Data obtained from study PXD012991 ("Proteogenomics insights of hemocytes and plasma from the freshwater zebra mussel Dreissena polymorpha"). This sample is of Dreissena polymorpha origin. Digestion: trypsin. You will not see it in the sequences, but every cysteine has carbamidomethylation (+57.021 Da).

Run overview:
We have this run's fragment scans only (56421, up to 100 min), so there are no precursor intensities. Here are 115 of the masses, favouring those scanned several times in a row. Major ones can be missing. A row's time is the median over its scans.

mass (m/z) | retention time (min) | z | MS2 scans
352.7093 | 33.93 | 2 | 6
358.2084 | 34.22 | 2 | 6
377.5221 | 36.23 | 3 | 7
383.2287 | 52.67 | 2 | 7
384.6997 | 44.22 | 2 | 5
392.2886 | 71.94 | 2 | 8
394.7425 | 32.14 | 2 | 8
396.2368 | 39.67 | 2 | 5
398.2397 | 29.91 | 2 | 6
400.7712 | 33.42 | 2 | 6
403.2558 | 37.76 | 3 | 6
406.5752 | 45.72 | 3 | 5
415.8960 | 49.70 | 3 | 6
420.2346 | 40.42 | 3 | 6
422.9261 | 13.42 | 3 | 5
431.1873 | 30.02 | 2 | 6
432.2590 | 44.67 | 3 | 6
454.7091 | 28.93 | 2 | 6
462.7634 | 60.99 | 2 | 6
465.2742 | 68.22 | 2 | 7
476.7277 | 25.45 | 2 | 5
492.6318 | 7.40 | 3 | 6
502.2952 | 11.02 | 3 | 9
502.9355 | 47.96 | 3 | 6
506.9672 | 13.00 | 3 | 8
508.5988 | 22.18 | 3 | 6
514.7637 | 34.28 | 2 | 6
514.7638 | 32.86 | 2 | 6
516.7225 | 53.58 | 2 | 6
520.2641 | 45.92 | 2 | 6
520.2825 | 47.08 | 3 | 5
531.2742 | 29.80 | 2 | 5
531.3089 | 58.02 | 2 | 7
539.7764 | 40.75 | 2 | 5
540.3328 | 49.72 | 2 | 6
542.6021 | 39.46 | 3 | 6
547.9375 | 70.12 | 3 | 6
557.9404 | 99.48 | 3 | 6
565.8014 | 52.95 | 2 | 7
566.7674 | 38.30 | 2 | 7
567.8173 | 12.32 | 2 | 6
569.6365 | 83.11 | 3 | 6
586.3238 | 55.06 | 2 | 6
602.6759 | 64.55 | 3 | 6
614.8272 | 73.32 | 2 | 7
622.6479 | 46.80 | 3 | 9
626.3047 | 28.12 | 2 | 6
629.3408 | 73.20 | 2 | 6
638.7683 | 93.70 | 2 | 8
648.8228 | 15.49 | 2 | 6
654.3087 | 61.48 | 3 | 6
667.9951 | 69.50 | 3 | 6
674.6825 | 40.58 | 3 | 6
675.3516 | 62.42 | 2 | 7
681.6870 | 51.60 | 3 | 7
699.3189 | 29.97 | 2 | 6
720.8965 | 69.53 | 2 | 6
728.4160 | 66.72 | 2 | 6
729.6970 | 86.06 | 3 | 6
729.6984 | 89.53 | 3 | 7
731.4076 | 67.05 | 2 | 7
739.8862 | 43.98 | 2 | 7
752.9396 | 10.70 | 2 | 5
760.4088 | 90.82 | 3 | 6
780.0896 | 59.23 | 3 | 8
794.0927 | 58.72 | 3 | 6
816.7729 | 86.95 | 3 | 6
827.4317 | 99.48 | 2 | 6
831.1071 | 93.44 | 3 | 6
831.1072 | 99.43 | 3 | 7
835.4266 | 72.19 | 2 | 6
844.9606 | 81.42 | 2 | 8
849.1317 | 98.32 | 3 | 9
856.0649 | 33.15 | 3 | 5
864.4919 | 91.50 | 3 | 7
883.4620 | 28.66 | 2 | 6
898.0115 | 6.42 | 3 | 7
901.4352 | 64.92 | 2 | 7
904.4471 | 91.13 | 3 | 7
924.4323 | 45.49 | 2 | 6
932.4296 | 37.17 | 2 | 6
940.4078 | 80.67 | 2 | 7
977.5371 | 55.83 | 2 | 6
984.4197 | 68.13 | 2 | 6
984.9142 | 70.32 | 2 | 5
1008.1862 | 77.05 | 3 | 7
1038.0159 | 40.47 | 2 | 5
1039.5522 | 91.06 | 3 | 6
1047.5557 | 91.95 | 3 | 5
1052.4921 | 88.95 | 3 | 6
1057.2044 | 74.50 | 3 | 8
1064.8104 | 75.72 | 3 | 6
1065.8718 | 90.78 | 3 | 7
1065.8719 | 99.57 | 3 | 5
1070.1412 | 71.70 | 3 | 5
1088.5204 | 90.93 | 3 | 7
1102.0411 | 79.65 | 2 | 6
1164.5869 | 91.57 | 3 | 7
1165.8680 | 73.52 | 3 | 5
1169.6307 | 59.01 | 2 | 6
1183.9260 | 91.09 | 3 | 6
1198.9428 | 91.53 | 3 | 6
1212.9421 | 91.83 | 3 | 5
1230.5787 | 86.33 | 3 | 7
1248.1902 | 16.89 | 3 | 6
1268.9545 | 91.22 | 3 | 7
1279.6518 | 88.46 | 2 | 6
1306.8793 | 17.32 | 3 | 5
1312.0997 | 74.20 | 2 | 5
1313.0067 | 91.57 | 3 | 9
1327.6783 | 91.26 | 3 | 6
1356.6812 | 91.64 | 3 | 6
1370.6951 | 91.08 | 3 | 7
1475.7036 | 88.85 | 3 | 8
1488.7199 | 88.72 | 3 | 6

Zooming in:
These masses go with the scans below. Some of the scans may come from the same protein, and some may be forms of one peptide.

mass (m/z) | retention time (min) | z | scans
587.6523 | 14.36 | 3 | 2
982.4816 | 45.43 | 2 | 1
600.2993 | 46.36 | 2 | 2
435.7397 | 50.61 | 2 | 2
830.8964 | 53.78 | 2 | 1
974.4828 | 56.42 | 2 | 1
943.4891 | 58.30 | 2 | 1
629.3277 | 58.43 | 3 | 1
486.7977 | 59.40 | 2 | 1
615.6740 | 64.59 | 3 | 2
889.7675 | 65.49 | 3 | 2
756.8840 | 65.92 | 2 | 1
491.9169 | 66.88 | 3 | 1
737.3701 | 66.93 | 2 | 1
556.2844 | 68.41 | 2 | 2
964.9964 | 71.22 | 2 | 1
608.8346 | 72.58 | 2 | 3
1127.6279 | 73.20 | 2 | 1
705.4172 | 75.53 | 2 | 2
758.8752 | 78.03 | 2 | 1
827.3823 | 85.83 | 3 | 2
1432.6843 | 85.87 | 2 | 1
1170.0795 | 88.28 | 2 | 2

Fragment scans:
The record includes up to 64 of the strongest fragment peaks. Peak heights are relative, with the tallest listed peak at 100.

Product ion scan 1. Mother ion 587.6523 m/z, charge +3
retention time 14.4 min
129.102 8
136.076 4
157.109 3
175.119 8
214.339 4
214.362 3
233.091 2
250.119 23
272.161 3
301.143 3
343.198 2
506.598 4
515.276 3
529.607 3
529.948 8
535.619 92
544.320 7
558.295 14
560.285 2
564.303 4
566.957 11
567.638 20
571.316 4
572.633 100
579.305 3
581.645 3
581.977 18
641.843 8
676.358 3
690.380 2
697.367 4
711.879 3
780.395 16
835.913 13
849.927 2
Peak identities: no assignments
Call: unknown

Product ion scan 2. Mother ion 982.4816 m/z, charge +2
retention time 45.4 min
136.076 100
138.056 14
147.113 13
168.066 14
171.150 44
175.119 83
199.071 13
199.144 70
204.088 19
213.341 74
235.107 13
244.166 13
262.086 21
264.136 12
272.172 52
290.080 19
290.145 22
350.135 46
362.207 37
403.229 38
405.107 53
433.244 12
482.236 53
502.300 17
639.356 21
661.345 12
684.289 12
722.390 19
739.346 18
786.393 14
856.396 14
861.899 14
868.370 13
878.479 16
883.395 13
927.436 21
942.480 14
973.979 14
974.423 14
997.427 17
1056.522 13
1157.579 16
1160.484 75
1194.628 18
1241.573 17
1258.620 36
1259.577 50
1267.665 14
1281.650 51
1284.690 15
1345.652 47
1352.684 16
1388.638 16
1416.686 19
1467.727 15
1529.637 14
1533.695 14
Peak identities:
y1+	175.119
y2+	290.145
y3+	403.229
y4+	502.300
y5+	639.356
y6+	786.393
y8+	942.480
y9+	1056.522
y10+	1157.579
y11+	1258.620
y12+	1345.652
y13+	1416.686
b2+	199.144
b3+	362.207
b4+	433.244
y6-CH4SO+	722.390
y8-CH4SO+	878.479
y11-CH4SO+	1194.628
y12-CH4SO+	1281.650
y13-CH4SO+	1352.684
a2+	171.150
int. YA	235.107
int. YAD	350.135
immonium Y	136.076
Call: VVYADASTTNGVM[Oxidation]HVIDR
Posterior probability: 99%

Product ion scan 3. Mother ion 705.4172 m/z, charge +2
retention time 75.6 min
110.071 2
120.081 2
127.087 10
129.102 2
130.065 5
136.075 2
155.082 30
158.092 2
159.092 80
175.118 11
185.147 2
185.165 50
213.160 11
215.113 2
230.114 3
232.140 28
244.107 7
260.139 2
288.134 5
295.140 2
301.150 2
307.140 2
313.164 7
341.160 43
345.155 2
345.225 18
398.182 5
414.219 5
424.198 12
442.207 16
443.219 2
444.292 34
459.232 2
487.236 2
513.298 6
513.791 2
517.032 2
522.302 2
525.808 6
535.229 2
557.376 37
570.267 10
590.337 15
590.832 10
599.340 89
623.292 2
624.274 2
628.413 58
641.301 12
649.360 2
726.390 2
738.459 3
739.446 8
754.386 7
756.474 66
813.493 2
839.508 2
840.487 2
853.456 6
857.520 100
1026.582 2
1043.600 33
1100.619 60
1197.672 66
Peak identities:
y1+	175.118
y2+	232.140
y3+	345.225
y4+	444.292
y5+	557.376
y6+	628.413
y7+	756.474
y8+	857.520
y9+	1043.600
y9++	522.302
y10+	1100.619
y11+	1197.672
y11++	599.340
b2+	213.160
b8+	853.456
y1-NH3+	158.092
y2-NH3+	215.113
y7-NH3+	739.446
y8-H2O+	839.508
y8-NH3+	840.487
y9-H2O++	513.298
y9-NH3++	513.791
y11-H2O++	590.337
y11-NH3++	590.832
a2+	185.165
int. PG-CO	127.087
int. PG	155.082
int. TQ	230.114
int. GW	244.107
int. WT-CO	260.139
int. WT	288.134
int. TQA	301.150
int. PGW	341.160
int. GWT	345.155
int. PGWT	442.207
int. PGWTQ	570.267
int. PGWTQA	641.301
immonium W	159.092
Call: LVPGWTQAIVIGR
Posterior probability: 99%

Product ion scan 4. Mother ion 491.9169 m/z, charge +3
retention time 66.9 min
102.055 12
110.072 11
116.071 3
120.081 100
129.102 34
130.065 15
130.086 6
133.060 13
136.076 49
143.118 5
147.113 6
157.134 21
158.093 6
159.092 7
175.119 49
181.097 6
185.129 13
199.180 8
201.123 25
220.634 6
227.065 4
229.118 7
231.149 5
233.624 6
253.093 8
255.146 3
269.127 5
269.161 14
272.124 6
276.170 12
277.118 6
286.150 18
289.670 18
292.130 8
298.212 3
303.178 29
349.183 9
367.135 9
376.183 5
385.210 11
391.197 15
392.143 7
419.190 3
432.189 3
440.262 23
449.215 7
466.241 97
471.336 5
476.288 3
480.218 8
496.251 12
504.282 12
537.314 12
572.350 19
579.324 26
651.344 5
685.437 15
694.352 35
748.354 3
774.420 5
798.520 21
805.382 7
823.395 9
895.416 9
Peak identities:
y1+	175.119
y2+	303.178
y3+	466.241
y3++	233.624
y4+	579.324
y5+	694.352
y6+	823.395
b2+	276.170
b3+	391.197
b4+	504.282
b5+	651.344
b7+	895.416
y1-NH3+	158.093
y2-NH3+	286.150
y3-NH3+	449.215
y6-H2O+	805.382
a4+	476.288
int. DI-CO	201.123
int. DI	229.118
int. FE	277.118
int. YQ	292.130
int. FED	392.143
immonium E	102.055
immonium F	120.081
immonium Y	136.076
Call: FKDIFEDIYQR
Posterior probability: 99%

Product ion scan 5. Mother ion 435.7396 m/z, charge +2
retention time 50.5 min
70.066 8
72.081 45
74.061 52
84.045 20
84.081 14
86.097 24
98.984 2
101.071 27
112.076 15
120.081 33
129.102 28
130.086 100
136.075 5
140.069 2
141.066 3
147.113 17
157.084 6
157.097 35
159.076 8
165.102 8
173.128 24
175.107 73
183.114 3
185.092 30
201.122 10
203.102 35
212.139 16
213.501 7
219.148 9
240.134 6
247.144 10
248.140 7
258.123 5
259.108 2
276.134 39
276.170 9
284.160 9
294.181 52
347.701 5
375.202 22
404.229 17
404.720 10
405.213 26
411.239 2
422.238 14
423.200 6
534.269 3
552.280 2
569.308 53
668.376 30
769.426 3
Peak identities:
y1+	147.113
y2+	294.181
y3+	422.238
y4+	569.308
y5+	668.376
y6+	769.426
b2+	203.102
y1-H2O+	129.102
y1-NH3+	130.086
y2-H2O+	276.170
y3-H2O+	404.229
y3-NH3+	405.213
y4-NH3+	552.280
b2-H2O+	185.092
b3-H2O+	284.160
a1+	74.061
a2+	175.107
int. TV-CO	173.128
int. TV-H2O	183.114
int. TV	201.122
int. VF-CO	219.148
int. VF	247.144
int. FQ-CO	248.140
int. FQ	276.134
int. VFQ	375.202
int. FQF	423.200
immonium V	72.081
immonium Q-NH3	84.045
immonium K-NH3	84.081
immonium Q	101.071
immonium F	120.081
Call: TTVFQFK
Posterior probability: 99%

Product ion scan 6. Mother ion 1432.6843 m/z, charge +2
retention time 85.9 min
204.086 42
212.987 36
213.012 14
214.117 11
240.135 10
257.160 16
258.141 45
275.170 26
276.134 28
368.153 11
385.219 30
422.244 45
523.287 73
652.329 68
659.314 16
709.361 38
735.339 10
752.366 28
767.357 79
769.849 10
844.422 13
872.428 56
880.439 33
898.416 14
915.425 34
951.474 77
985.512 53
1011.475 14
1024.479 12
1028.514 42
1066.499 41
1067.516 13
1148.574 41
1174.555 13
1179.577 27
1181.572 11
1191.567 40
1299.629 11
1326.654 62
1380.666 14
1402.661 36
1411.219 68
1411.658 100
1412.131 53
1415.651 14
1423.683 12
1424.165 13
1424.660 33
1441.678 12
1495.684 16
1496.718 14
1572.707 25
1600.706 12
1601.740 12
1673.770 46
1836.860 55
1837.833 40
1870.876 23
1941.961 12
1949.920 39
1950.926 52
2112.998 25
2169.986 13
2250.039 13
Peak identities:
y2+	275.170
y3+	422.244
y4+	523.287
y5+	652.329
y6+	767.357
y7+	880.439
y8+	951.474
y9+	1066.499
y10+	1179.577
y11+	1326.654
y12+	1441.678
y13+	1572.707
y14+	1673.770
y16+	1949.920
y17+	2112.998
y18+	2250.039
b2+	214.117
b3+	385.219
b6+	752.366
b7+	915.425
b8+	1028.514
b9+	1191.567
b11+	1423.683
b12++	769.849
y2-H2O+	257.160
y2-NH3+	258.141
y12-NH3+	1424.660
b6-NH3+	735.339
b7-NH3+	898.416
b8-NH3+	1011.475
b9-NH3+	1174.555
prec-NH3++	1424.165
int. FQ	276.134
int. TEH	368.153
y16+ isotope	1950.926
Call: NVK[Carbamyl]TEHYLYTMDFLDAIDETFQK
Posterior probability: 90%

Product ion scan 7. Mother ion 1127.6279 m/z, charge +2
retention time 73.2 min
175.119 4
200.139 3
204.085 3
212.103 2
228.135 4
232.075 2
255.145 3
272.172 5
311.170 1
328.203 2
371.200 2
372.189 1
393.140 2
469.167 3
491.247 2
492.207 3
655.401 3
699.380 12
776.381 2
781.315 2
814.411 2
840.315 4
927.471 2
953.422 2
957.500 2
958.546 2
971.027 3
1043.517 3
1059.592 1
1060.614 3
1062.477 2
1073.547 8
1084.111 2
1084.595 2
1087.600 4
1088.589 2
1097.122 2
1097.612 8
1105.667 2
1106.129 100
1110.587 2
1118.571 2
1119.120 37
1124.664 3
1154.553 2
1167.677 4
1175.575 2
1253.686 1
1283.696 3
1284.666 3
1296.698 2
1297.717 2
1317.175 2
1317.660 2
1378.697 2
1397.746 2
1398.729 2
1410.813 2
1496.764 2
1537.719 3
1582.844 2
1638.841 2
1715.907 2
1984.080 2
Peak identities:
y1+	175.119
y2+	272.172
y9+	1167.677
y10+	1296.698
b2+	228.135
b9+	958.546
b10+	1087.600
b12+	1297.717
b13+	1410.813
y2-NH3+	255.145
y12-NH3+	1582.844
a2+	200.139
a10+	1059.592
prec-NH3++	1119.120
Call: NILGGTVFREPIICQK[Carbamyl]IPR
Posterior probability: 35%

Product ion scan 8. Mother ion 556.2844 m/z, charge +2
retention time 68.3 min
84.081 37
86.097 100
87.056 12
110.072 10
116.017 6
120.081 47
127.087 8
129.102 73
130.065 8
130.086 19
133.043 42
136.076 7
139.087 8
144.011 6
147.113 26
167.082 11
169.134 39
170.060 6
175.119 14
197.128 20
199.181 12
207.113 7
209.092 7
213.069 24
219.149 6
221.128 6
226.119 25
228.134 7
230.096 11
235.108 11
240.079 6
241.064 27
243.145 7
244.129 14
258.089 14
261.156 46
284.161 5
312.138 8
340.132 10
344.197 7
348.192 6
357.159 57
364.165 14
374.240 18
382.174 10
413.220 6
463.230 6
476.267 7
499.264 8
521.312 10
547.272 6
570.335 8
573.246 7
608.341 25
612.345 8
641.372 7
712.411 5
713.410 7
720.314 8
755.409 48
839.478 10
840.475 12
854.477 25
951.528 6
Peak identities:
y1+	147.113
y2+	261.156
y3+	374.240
y4+	521.312
y5+	608.341
y6+	755.409
y7+	854.477
y8+	951.528
y8++	476.267
b2+	258.089
b3+	357.159
y1-H2O+	129.102
y1-NH3+	130.086
y2-H2O+	243.145
y2-NH3+	244.129
b2-H2O+	240.079
b5-H2O+	573.246
b6-H2O+	720.314
a1+	133.043
a2+	230.096
int. PV-CO	169.134
int. PV	197.128
int. FS-CO	207.113
int. LN	228.134
int. FS	235.108
int. PVF	344.197
int. SFL	348.192
int. FSF-H2O	364.165
int. FSF	382.174
immonium K-NH3	84.081
immonium L/I	86.097
immonium N	87.056
immonium F	120.081
Call: CPVFSFLNK
Posterior probability: 99%

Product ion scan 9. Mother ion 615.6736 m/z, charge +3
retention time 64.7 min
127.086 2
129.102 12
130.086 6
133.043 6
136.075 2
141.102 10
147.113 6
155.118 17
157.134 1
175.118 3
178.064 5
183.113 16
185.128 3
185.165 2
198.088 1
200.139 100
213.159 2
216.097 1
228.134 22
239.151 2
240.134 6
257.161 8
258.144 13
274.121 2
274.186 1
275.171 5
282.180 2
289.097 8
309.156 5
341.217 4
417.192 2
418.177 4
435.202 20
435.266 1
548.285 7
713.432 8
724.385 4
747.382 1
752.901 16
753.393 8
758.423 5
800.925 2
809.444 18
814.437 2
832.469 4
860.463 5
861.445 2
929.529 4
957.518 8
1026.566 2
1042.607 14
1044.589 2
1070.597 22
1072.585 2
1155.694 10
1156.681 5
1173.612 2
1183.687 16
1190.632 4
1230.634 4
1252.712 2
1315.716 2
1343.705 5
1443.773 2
Peak identities:
y1+	147.113
y2+	275.171
y3+	435.202
y4+	548.285
y6+	758.423
y9+	1190.632
y12++	724.385
y13++	752.901
y14++	809.444
b2+	228.134
b3+	341.217
y1-H2O+	129.102
y1-NH3+	130.086
y2-H2O+	257.161
y2-NH3+	258.144
y3-H2O+	417.192
y3-NH3+	418.177
y9-NH3+	1173.612
y14-NH3++	800.925
a2+	200.139
int. GGT-H2O	198.088
int. GGT	216.097
int. IC	274.121
int. CQ	289.097
immonium C(cam)	133.043
Call: NILGGTVFREPIICQK
Posterior probability: 99%

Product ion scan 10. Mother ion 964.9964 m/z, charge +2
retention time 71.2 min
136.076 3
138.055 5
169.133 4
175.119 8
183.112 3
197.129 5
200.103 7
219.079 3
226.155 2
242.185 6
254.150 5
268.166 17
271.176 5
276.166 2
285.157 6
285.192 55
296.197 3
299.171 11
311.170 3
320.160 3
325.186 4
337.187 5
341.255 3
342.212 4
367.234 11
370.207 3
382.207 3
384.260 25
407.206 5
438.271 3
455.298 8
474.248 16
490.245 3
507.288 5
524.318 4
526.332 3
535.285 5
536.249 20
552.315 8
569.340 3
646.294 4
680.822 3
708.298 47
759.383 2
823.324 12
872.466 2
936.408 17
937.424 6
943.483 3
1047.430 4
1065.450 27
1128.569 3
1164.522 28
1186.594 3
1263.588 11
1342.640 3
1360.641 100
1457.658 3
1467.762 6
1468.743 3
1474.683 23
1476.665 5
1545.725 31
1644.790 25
Peak identities:
y1+	175.119
y2+	276.166
y3+	407.206
y4+	536.249
y6+	708.298
y7+	823.324
y8+	936.408
y9+	1065.450
y10+	1164.522
y11+	1263.588
y12+	1360.641
y12++	680.822
y13+	1474.683
y14+	1545.725
y15+	1644.790
b2+	285.192
b3+	384.260
b4+	455.298
b5+	569.340
y12-H2O+	1342.640
y13-NH3+	1457.658
b2-NH3+	268.166
b3-NH3+	367.234
b4-NH3+	438.271
b5-NH3+	552.315
int. PV-CO	169.133
int. PV	197.129
int. K[Carbamyl]V	271.176
int. VAN	285.157
int. PVV	296.197
int. NPV	311.170
int. K[Carbamyl]VA	342.212
int. VANP	382.207
Call: IK[Carbamyl]VANPVVELDGDEMTR
Posterior probability: 90%

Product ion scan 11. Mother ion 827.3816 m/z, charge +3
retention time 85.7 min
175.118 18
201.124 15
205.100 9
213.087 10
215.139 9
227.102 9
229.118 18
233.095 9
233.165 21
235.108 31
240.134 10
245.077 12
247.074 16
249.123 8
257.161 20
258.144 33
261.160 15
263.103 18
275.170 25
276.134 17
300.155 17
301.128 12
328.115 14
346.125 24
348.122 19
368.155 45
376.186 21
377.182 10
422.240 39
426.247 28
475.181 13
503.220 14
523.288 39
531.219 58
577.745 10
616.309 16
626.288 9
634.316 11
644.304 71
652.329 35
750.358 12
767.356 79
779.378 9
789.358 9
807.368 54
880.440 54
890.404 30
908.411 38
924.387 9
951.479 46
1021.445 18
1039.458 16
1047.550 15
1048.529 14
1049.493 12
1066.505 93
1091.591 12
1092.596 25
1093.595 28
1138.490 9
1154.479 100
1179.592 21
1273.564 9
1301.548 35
Relative to scan 6, the neutral mass is about 384.23 Da lighter. Shared peaks include scan 6's y3+, y4+, y5+, y6+, y7+, y8+, y9+ and y10+. Moved by the same mass, divided by the ion's charge: that scan's b11+ to 1039.458 (b8+ here), b12++ to 577.745 (b9++ here).
Peak identities:
y2+	275.170
y3+	422.240
y4+	523.288
y5+	652.329
y6+	767.356
y7+	880.440
y8+	951.479
y9+	1066.505
y10+	1179.592
b3+	368.155
b4+	531.219
b5+	644.304
b6+	807.368
b7+	908.411
b8+	1039.458
b9+	1154.479
b9++	577.745
b10+	1301.548
y2-H2O+	257.161
y2-NH3+	258.144
y5-H2O+	634.316
b2-H2O+	213.087
b5-H2O+	626.288
b6-H2O+	789.358
b7-H2O+	890.404
b8-H2O+	1021.445
a5+	616.309
int. LD-CO	201.124
int. TM-CO	205.100
int. LD	229.118
int. TM	233.095
int. FL-CO	233.165
int. DF-CO	235.108
int. DE	245.077
int. MD	247.074
int. TF	249.123
int. FL	261.160
int. DF	263.103
int. FQ	276.134
int. LDA	300.155
int. HY	301.128
int. DET-H2O	328.115
int. DET	346.125
int. TMD	348.122
int. DFL	376.186
int. TFQ	377.182
Call: TEHYLYTMDFLDAIDETFQK
Posterior probability: 99%

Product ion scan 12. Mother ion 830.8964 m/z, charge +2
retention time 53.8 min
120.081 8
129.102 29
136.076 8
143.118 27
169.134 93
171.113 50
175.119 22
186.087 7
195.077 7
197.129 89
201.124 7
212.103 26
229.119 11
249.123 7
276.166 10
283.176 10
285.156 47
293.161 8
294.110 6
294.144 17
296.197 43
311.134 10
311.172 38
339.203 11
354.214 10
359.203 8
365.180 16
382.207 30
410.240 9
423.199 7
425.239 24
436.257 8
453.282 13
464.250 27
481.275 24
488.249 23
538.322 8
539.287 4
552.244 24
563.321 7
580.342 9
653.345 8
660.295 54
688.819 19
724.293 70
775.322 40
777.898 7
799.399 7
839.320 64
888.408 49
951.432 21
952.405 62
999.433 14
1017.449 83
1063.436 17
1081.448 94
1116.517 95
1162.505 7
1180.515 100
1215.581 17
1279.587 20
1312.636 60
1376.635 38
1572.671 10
Peak identities:
y1+	175.119
y2+	276.166
y3+	423.199
y4+	552.244
y6+	724.293
y7+	839.320
y8+	952.405
y9+	1081.448
y10+	1180.515
y11+	1279.587
y12+	1376.635
y12++	688.819
b2+	171.113
b3+	285.156
b4+	382.207
b5+	481.275
b6+	580.342
y3-CH4SO+	359.203
y4-CH4SO+	488.249
y6-CH4SO+	660.295
y7-CH4SO+	775.322
y8-CH4SO+	888.408
y9-CH4SO+	1017.449
y9-H2O+	1063.436
y10-CH4SO+	1116.517
y10-H2O+	1162.505
y11-CH4SO+	1215.581
y12-CH4SO+	1312.636
b4-NH3+	365.180
b5-NH3+	464.250
b6-NH3+	563.321
a2+	143.118
a4+	354.214
a5+	453.282
int. PV-CO	169.134
int. AN	186.087
int. PV	197.129
int. VE-CO	201.124
int. NP	212.103
int. VE	229.119
int. PVV	296.197
int. NPV	311.172
int. NPVV	410.240
int. PVVE	425.239
int. PVVEL	538.322
Call: VANPVVELDGDEM[Oxidation]TR
Posterior probability: 99%

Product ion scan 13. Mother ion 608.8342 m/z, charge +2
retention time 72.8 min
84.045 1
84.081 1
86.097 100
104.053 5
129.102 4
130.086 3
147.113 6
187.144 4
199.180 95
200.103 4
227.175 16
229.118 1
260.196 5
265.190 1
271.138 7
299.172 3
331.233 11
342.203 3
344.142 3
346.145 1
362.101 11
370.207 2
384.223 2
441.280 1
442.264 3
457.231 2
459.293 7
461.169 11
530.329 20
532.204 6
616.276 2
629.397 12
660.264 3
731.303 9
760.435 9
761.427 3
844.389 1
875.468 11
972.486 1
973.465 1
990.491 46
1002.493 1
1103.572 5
Peak identities:
y1+	147.113
y2+	260.196
y3+	331.233
y4+	459.293
y5+	530.329
y6+	629.397
y7+	760.435
y8+	875.468
y9+	990.491
y10+	1103.572
b2+	227.175
b3+	342.203
b4+	457.231
y1-H2O+	129.102
y1-NH3+	130.086
y4-H2O+	441.280
y4-NH3+	442.264
y9-H2O+	972.486
y9-NH3+	973.465
a2+	199.180
int. AQ	200.103
int. ID	229.118
int. AQA	271.138
int. VAQ	299.172
int. IDD	344.142
int. DMV	346.145
int. DDM	362.101
int. VAQA	370.207
int. AQAL	384.223
int. DDMV	461.169
immonium Q-NH3	84.045
immonium K-NH3	84.081
immonium L/I	86.097
immonium M	104.053
Call: LIDDMVAQALK
Posterior probability: 99%

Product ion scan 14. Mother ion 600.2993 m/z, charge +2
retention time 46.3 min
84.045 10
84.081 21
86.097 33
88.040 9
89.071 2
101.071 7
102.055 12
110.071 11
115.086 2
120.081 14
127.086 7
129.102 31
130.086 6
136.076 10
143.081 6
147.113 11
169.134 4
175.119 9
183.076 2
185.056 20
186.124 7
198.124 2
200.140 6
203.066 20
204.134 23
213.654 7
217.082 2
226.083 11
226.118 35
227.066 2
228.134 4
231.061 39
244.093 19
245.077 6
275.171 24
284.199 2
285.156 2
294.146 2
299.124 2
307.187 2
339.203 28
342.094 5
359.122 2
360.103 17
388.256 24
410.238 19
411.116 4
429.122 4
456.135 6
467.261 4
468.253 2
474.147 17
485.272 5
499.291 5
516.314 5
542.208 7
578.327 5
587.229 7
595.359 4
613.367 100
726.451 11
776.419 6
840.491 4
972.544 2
Peak identities:
y1+	147.113
y2+	204.134
y3+	275.171
y4+	388.256
y5+	516.314
y6+	613.367
y6++	307.187
y7+	726.451
y8+	840.491
y9++	485.272
b2+	231.061
b3+	360.103
b4+	474.147
b5+	587.229
y1-H2O+	129.102
y1-NH3+	130.086
y2-H2O+	186.124
y5-NH3+	499.291
b3-H2O+	342.094
b4-H2O+	456.135
a1+	88.040
a2+	203.066
int. PQ-CO	198.124
int. NI-CO	200.140
int. DE-CO	217.082
int. EN-H2O	226.083
int. PQ	226.118
int. DE-H2O	227.066
int. NI	228.134
int. EN	244.093
int. DE	245.077
int. IPQ	339.203
int. DEN	359.122
int. PQLA	410.238
int. PQLAG	467.261
immonium E-H2O	84.045
immonium K-NH3	84.081
immonium L/I	86.097
immonium Q	101.071
immonium E	102.055
Call: DDENIPQLAGK
Posterior probability: 99%

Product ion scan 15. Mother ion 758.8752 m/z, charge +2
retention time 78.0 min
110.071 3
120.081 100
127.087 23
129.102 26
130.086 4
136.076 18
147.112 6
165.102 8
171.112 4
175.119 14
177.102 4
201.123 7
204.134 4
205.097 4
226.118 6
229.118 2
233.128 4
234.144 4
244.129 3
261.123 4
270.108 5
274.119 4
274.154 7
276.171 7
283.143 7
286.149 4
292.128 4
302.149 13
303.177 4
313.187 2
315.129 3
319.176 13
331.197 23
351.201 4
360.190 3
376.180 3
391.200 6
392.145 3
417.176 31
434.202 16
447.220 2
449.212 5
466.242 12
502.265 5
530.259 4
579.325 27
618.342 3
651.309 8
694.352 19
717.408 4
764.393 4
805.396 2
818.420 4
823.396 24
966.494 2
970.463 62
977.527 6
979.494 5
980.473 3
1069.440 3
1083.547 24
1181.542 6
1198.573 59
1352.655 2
Relative to scan 4, the neutral mass is about 43.01 Da heavier. The peaks in common include scan 4's y1+, y2+, y3+ and y4+. Shifted by that mass: that scan's b2+ to 319.176, b3+ to 434.202, b5+ to 694.352.
Peak identities:
y1+	175.119
y2+	303.177
y3+	466.242
y4+	579.325
y7+	970.463
y8+	1083.547
y9+	1198.573
b2+	319.176
b3+	434.202
b5+	694.352
b6+	823.396
y2-NH3+	286.149
y3-NH3+	449.212
y9-NH3+	1181.542
y10-NH3+	1352.655
b2-NH3+	302.149
b3-NH3+	417.176
b4-NH3+	530.259
int. DI-CO	201.123
int. DI	229.118
int. YQ	292.128
int. FED	392.145
immonium F	120.081
immonium Y	136.076
Call: FK[Carbamyl]DIFEDIYQR
Posterior probability: 90%

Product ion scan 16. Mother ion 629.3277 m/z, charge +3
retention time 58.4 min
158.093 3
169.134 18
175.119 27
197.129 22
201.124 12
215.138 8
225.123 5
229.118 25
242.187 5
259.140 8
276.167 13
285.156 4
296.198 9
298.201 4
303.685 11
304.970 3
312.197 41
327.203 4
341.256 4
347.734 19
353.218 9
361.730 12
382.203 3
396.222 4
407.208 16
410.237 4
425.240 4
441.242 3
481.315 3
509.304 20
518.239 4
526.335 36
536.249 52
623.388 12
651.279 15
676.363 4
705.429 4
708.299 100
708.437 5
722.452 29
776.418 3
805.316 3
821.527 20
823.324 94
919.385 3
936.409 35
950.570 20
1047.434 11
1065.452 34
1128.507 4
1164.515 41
Relative to scan 10, the neutral mass is about 43.02 Da lighter. Shared peaks include that scan's y2+, y3+, y4+, y6+, y7+, y8+, y9+ and y10+. Moved by the same mass: that scan's b5+ to 526.335.
Peak identities:
y1+	175.119
y2+	276.167
y3+	407.208
y4+	536.249
y5+	651.279
y6+	708.299
y7+	823.324
y8+	936.409
y9+	1065.452
y10+	1164.515
b2+	242.187
b3+	341.256
b5+	526.335
b6+	623.388
b6++	312.197
b7+	722.452
b7++	361.730
b8+	821.527
b9+	950.570
y1-NH3+	158.093
y2-NH3+	259.140
y4-H2O+	518.239
y7-H2O+	805.316
y8-NH3+	919.385
y9-H2O+	1047.434
b5-NH3+	509.304
b6-NH3++	303.685
b7-NH3+	705.429
b7-NH3++	353.218
int. PV-CO	169.134
int. PV	197.129
int. VE-CO	201.124
int. VE	229.118
int. VAN	285.156
int. PVV	296.198
int. NPVV	410.237
int. PVVE	425.240
Call: IKVANPVVELDGDEMTR
Posterior probability: 99%

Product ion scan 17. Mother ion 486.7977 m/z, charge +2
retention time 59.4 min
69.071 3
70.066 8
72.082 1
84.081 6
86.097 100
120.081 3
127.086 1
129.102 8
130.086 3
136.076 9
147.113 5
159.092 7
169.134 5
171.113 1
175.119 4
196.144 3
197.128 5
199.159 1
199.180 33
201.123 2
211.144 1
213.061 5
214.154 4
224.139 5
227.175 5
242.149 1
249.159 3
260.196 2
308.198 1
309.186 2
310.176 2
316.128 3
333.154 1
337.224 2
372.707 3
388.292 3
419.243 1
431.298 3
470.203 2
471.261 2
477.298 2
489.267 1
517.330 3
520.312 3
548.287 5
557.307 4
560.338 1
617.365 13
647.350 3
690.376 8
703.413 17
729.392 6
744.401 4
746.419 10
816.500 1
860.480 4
Peak identities:
y1+	147.113
y2+	260.196
y3+	431.298
y4+	560.338
y5+	746.419
b2+	227.175
y1-H2O+	129.102
y1-NH3+	130.086
y5-NH3+	729.392
a2+	199.180
int. WE	316.128
immonium K-NH3	84.081
immonium L/I	86.097
immonium W	159.092
Call: IIWEK[Carbamyl]IK
Posterior probability: 75%

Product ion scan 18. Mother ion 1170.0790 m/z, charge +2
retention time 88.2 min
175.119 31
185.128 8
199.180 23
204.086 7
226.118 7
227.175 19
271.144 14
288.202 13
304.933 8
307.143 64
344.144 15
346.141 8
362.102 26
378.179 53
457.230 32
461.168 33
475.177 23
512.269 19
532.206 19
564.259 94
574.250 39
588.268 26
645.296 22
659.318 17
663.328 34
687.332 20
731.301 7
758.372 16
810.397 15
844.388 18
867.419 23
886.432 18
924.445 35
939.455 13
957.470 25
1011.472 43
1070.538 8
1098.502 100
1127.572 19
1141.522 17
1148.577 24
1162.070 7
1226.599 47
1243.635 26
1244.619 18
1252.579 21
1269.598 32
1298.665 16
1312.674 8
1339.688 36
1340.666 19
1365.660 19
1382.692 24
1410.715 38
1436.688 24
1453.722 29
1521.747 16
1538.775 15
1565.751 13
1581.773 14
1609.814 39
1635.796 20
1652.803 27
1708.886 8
Relative to scan 13, the neutral mass is about 1122.49 Da heavier. The peaks in common include scan 13's b2+ and b4+. Moved by the same mass: scan 13's y1+ to 1269.598 (y11+ here), y2+ to 1382.692 (y12+ here), y3+ to 1453.722 (y13+ here), y4+ to 1581.773 (y14+ here), y5+ to 1652.803 (y15+ here).
Peak identities:
y2+	307.143
y3+	378.179
y4+	564.259
y5+	663.328
y6+	810.397
y7+	867.419
y8+	924.445
y9+	1011.472
y10+	1098.502
y11+	1269.598
y12+	1382.692
y13+	1453.722
y14+	1581.773
y15+	1652.803
b2+	227.175
b4+	457.230
b5+	588.268
b6+	687.332
b7+	758.372
b8+	886.432
b9+	957.470
b10+	1070.538
y11-NH3+	1252.579
y12-NH3+	1365.660
y13-NH3+	1436.688
y15-NH3+	1635.796
b9-H2O+	939.455
a2+	199.180
int. AL	185.128
int. IDD	344.144
int. DMV	346.141
int. DDM	362.102
int. DDMV	461.168
Call: LIDDMVAQALK[Carbamyl]SSGGFVWACK
Posterior probability: 90%

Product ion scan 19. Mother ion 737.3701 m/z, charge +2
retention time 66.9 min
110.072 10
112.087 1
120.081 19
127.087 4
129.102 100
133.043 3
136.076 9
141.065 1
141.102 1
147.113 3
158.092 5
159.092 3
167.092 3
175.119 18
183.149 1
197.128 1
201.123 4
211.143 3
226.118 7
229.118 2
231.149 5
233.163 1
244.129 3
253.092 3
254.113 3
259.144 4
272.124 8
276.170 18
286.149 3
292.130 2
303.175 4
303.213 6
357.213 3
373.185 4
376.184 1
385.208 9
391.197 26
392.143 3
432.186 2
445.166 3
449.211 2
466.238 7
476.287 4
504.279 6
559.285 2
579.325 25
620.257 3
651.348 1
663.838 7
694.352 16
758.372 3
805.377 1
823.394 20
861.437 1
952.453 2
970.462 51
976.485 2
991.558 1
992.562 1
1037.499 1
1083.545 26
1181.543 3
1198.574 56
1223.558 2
Same neutral mass as scan 4, at another charge and at about the same time. Recurring here: scan 4's b4+, b5+, y1+, y2+, y3+, y4+, y5+ and y6+.
Peak identities:
y1+	175.119
y2+	303.175
y3+	466.238
y4+	579.325
y5+	694.352
y6+	823.394
y7+	970.462
y8+	1083.545
y9+	1198.574
y10++	663.838
b2+	276.170
b3+	391.197
b4+	504.279
b5+	651.348
y1-NH3+	158.092
y2-NH3+	286.149
y3-NH3+	449.211
y6-H2O+	805.377
y7-H2O+	952.453
y9-NH3+	1181.543
b2-NH3+	259.144
b3-H2O+	373.185
a4+	476.287
int. DI-CO	201.123
int. DI	229.118
int. KD	244.129
int. YQ	292.130
int. KDI	357.213
int. DIF	376.184
int. FED	392.143
immonium R-NH3	112.087
immonium F	120.081
immonium Y	136.076
Call: FKDIFEDIYQR
Posterior probability: 99%

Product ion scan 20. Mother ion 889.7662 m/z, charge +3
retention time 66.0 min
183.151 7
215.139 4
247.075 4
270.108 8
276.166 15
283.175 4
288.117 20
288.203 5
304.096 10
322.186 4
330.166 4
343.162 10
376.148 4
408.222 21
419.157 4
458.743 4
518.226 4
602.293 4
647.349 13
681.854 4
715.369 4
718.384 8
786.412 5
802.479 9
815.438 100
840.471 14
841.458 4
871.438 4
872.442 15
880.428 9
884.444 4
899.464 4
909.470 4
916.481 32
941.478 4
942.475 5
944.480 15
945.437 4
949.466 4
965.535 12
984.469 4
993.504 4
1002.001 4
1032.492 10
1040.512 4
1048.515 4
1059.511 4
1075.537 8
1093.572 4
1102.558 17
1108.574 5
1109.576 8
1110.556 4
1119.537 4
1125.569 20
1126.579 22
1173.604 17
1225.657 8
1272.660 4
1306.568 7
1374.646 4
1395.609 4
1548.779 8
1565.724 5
Peak identities:
y2+	276.166
y6+	647.349
y7+	718.384
y8+	815.438
y8++	408.222
y9+	916.481
y9++	458.743
y10+	1102.558
y11+	1173.604
y12+	1272.660
y14+	1548.779
y18++	944.480
y19++	1002.001
y20++	1075.537
b3+	288.117
b4+	419.157
b5+	518.226
b13+	1395.609
b15+	1565.724
y9-NH3+	899.464
b3-H2O+	270.108
int. DM	247.075
int. PGK	283.175
Call: ATDMVFDGPGKFEVAWTPAGGKETR
Posterior probability: 99%

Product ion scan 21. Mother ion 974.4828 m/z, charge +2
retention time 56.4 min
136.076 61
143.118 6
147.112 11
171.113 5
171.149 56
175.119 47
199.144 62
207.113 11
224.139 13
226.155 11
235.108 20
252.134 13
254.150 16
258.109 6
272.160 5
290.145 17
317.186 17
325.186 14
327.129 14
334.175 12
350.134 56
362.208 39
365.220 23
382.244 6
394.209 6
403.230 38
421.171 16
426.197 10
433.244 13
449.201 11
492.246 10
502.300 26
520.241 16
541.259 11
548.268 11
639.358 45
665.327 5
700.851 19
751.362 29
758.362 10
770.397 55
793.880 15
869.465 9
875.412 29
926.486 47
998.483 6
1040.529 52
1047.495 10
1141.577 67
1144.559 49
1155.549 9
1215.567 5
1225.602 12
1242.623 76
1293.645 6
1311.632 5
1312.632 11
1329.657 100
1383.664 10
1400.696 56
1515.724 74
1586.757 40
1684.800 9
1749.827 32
Against scan 2, this peptide measures about 16.00 Da lighter. Shared peaks include scan 2's b2+, b3+, b4+, y1+, y2+, y3+, y4+ and y5+. Moved by the same mass: that scan's y6+ to 770.397, y8+ to 926.486, y9+ to 1040.529, y10+ to 1141.577, y11+ to 1242.623.
Peak identities:
y1+	175.119
y2+	290.145
y3+	403.230
y4+	502.300
y5+	639.358
y6+	770.397
y7+	869.465
y8+	926.486
y9+	1040.529
y10+	1141.577
y11+	1242.623
y12+	1329.657
y12++	665.327
y13+	1400.696
y13++	700.851
y14+	1515.724
y14++	758.362
y15+	1586.757
y15++	793.880
y16+	1749.827
y16++	875.412
b2+	199.144
b3+	362.208
b4+	433.244
b5+	548.268
y11-NH3+	1225.602
y12-NH3+	1312.632
y13-NH3+	1383.664
a2+	171.149
int. YA-CO	207.113
int. YA	235.108
int. ADA	258.109
int. VYA	334.175
int. YAD	350.134
int. YADA	421.171
int. VYAD	449.201
immonium Y	136.076
Call: VVYADASTTNGVMHVIDR
Posterior probability: 99%

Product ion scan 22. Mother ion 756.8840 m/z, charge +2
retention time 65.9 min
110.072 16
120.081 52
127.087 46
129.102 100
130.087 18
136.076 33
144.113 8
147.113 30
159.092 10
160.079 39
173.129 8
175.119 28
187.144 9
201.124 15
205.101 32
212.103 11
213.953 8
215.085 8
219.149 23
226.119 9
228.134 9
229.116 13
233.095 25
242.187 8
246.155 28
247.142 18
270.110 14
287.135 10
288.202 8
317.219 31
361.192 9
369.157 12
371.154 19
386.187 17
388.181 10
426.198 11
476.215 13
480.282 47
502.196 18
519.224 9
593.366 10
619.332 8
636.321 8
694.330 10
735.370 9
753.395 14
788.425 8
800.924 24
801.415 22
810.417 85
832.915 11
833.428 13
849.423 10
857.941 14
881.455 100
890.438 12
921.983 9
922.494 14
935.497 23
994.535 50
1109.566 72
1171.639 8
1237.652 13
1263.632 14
Peak identities:
y1+	147.113
y3+	317.219
y4+	480.282
y5+	593.366
y6+	753.395
y7+	810.417
y8+	881.455
y9+	994.535
y10+	1109.566
b2+	233.095
b4+	519.224
y1-H2O+	129.102
y1-NH3+	130.087
y2-H2O+	242.187
y11-NH3+	1263.632
b2-H2O+	215.085
b3-H2O+	386.187
b4-NH3+	502.196
a2+	205.101
int. DL-CO	201.124
int. DL	229.116
int. K[Carbamyl]D	287.135
int. TK[Carbamyl]D	388.181
immonium Y	136.076
Call: MTK[Carbamyl]DLAGCIYGLK
Posterior probability: 90%

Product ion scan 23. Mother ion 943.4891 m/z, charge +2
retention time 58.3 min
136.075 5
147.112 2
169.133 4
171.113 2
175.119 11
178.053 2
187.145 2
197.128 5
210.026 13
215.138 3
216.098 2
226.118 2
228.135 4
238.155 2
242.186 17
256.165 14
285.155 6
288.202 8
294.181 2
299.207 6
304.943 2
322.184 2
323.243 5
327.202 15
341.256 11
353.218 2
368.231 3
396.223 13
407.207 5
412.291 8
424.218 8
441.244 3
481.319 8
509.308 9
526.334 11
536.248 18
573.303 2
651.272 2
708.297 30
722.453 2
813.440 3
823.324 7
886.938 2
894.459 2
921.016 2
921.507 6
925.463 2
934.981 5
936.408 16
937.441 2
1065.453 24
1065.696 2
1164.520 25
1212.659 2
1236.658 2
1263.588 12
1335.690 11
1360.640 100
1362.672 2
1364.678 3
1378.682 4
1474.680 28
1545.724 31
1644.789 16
Same neutral mass as scan 16, in a different charge state and at about the same time. The peaks in common include scan 16's y3+, y4+, y5+, y6+, y7+, y8+, y9+ and y10+.
Peak identities:
y1+	175.119
y3+	407.207
y4+	536.248
y5+	651.272
y6+	708.297
y7+	823.324
y8+	936.408
y9+	1065.453
y10+	1164.520
y11+	1263.588
y12+	1360.640
y13+	1474.680
y14+	1545.724
y15+	1644.789
y16++	886.938
b2+	242.186
b3+	341.256
b4+	412.291
b5+	526.334
b7+	722.453
b3-H2O+	323.243
b5-NH3+	509.308
prec-NH3++	934.981
int. PV-CO	169.133
int. VA	171.113
int. PV	197.128
int. VAN	285.155
int. KVA	299.207
Call: IKVANPVVELDGDEMTR
Posterior probability: 99%

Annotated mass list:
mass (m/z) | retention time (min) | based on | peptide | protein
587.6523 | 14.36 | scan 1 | unlabelled | -
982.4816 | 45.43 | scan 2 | VVYADASTTNGVM[Oxidation]HVIDR | FAS1 domain-containing protein (A0A9D4GN94)
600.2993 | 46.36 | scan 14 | DDENIPQLAGK | FAS1 domain-containing protein (A0A9D4GN94)
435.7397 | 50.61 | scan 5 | TTVFQFK | Isocitrate dehydrogenase [NADP] (A0A9D4NM55)
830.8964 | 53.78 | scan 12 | VANPVVELDGDEM[Oxidation]TR | Isocitrate dehydrogenase [NADP] (A0A9D4NM55)
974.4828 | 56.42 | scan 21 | VVYADASTTNGVMHVIDR | FAS1 domain-containing protein (A0A9D4GN94)
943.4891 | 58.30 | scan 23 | IKVANPVVELDGDEMTR | Isocitrate dehydrogenase [NADP] (A0A9D4NM55)
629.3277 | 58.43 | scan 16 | IKVANPVVELDGDEMTR | Isocitrate dehydrogenase [NADP] (A0A9D4NM55)
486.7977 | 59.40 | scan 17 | IIWEK[Carbamyl]IK (uncertain) | Isocitrate dehydrogenase [NADP] (A0A9D4NM55), if the peptide is right
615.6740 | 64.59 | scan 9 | NILGGTVFREPIICQK | Isocitrate dehydrogenase [NADP] (A0A9D4NM55)
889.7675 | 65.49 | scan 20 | ATDMVFDGPGKFEVAWTPAGGKETR | Isocitrate dehydrogenase [NADP] (A0A9D4NM55)
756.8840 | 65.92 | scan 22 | MTK[Carbamyl]DLAGCIYGLK | Isocitrate dehydrogenase [NADP] (A0A9D4NM55)
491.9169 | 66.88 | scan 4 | FKDIFEDIYQR | Isocitrate dehydrogenase [NADP] (A0A9D4NM55)
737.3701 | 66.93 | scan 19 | FKDIFEDIYQR | Isocitrate dehydrogenase [NADP] (A0A9D4NM55)
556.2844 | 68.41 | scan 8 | CPVFSFLNK | FAS1 domain-containing protein (A0A9D4GN94)
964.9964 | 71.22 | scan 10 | IK[Carbamyl]VANPVVELDGDEMTR | Isocitrate dehydrogenase [NADP] (A0A9D4NM55)
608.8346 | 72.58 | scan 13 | LIDDMVAQALK | Isocitrate dehydrogenase [NADP] (A0A9D4NM55)
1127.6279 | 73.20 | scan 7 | NILGGTVFREPIICQK[Carbamyl]IPR (only a guess) | Isocitrate dehydrogenase [NADP] (A0A9D4NM55), if the peptide is right
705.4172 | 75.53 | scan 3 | LVPGWTQAIVIGR | Isocitrate dehydrogenase [NADP] (A0A9D4NM55)
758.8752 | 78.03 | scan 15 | FK[Carbamyl]DIFEDIYQR | Isocitrate dehydrogenase [NADP] (A0A9D4NM55)
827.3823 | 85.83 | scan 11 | TEHYLYTMDFLDAIDETFQK | Isocitrate dehydrogenase [NADP] (A0A9D4NM55)
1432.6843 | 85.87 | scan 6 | NVK[Carbamyl]TEHYLYTMDFLDAIDETFQK | Isocitrate dehydrogenase [NADP] (A0A9D4NM55)
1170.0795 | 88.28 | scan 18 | LIDDMVAQALK[Carbamyl]SSGGFVWACK | Isocitrate dehydrogenase [NADP] (A0A9D4NM55)

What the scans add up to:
- Scans 2, 8, 14 and 21: 3 peptides of FAS1 domain-containing protein (DPMN_120420, A0A9D4GN94). These scans cover residues 43-53, 189-197 and 290-307 of its 345 residues.
- Scans 3, 4, 5, 6, 9, 10, 11, 12, 13, 15, 16, 18, 19, 20, 22 and 23: 12 peptides of Isocitrate dehydrogenase [NADP] (DPMN_020982, A0A9D4NM55). These scans cover residues 42-58, 139-154, 158-170, 179-210, 260-270, 287-307 and 409-444 of its 448 residues. Scans 7 and 17 may belong here too.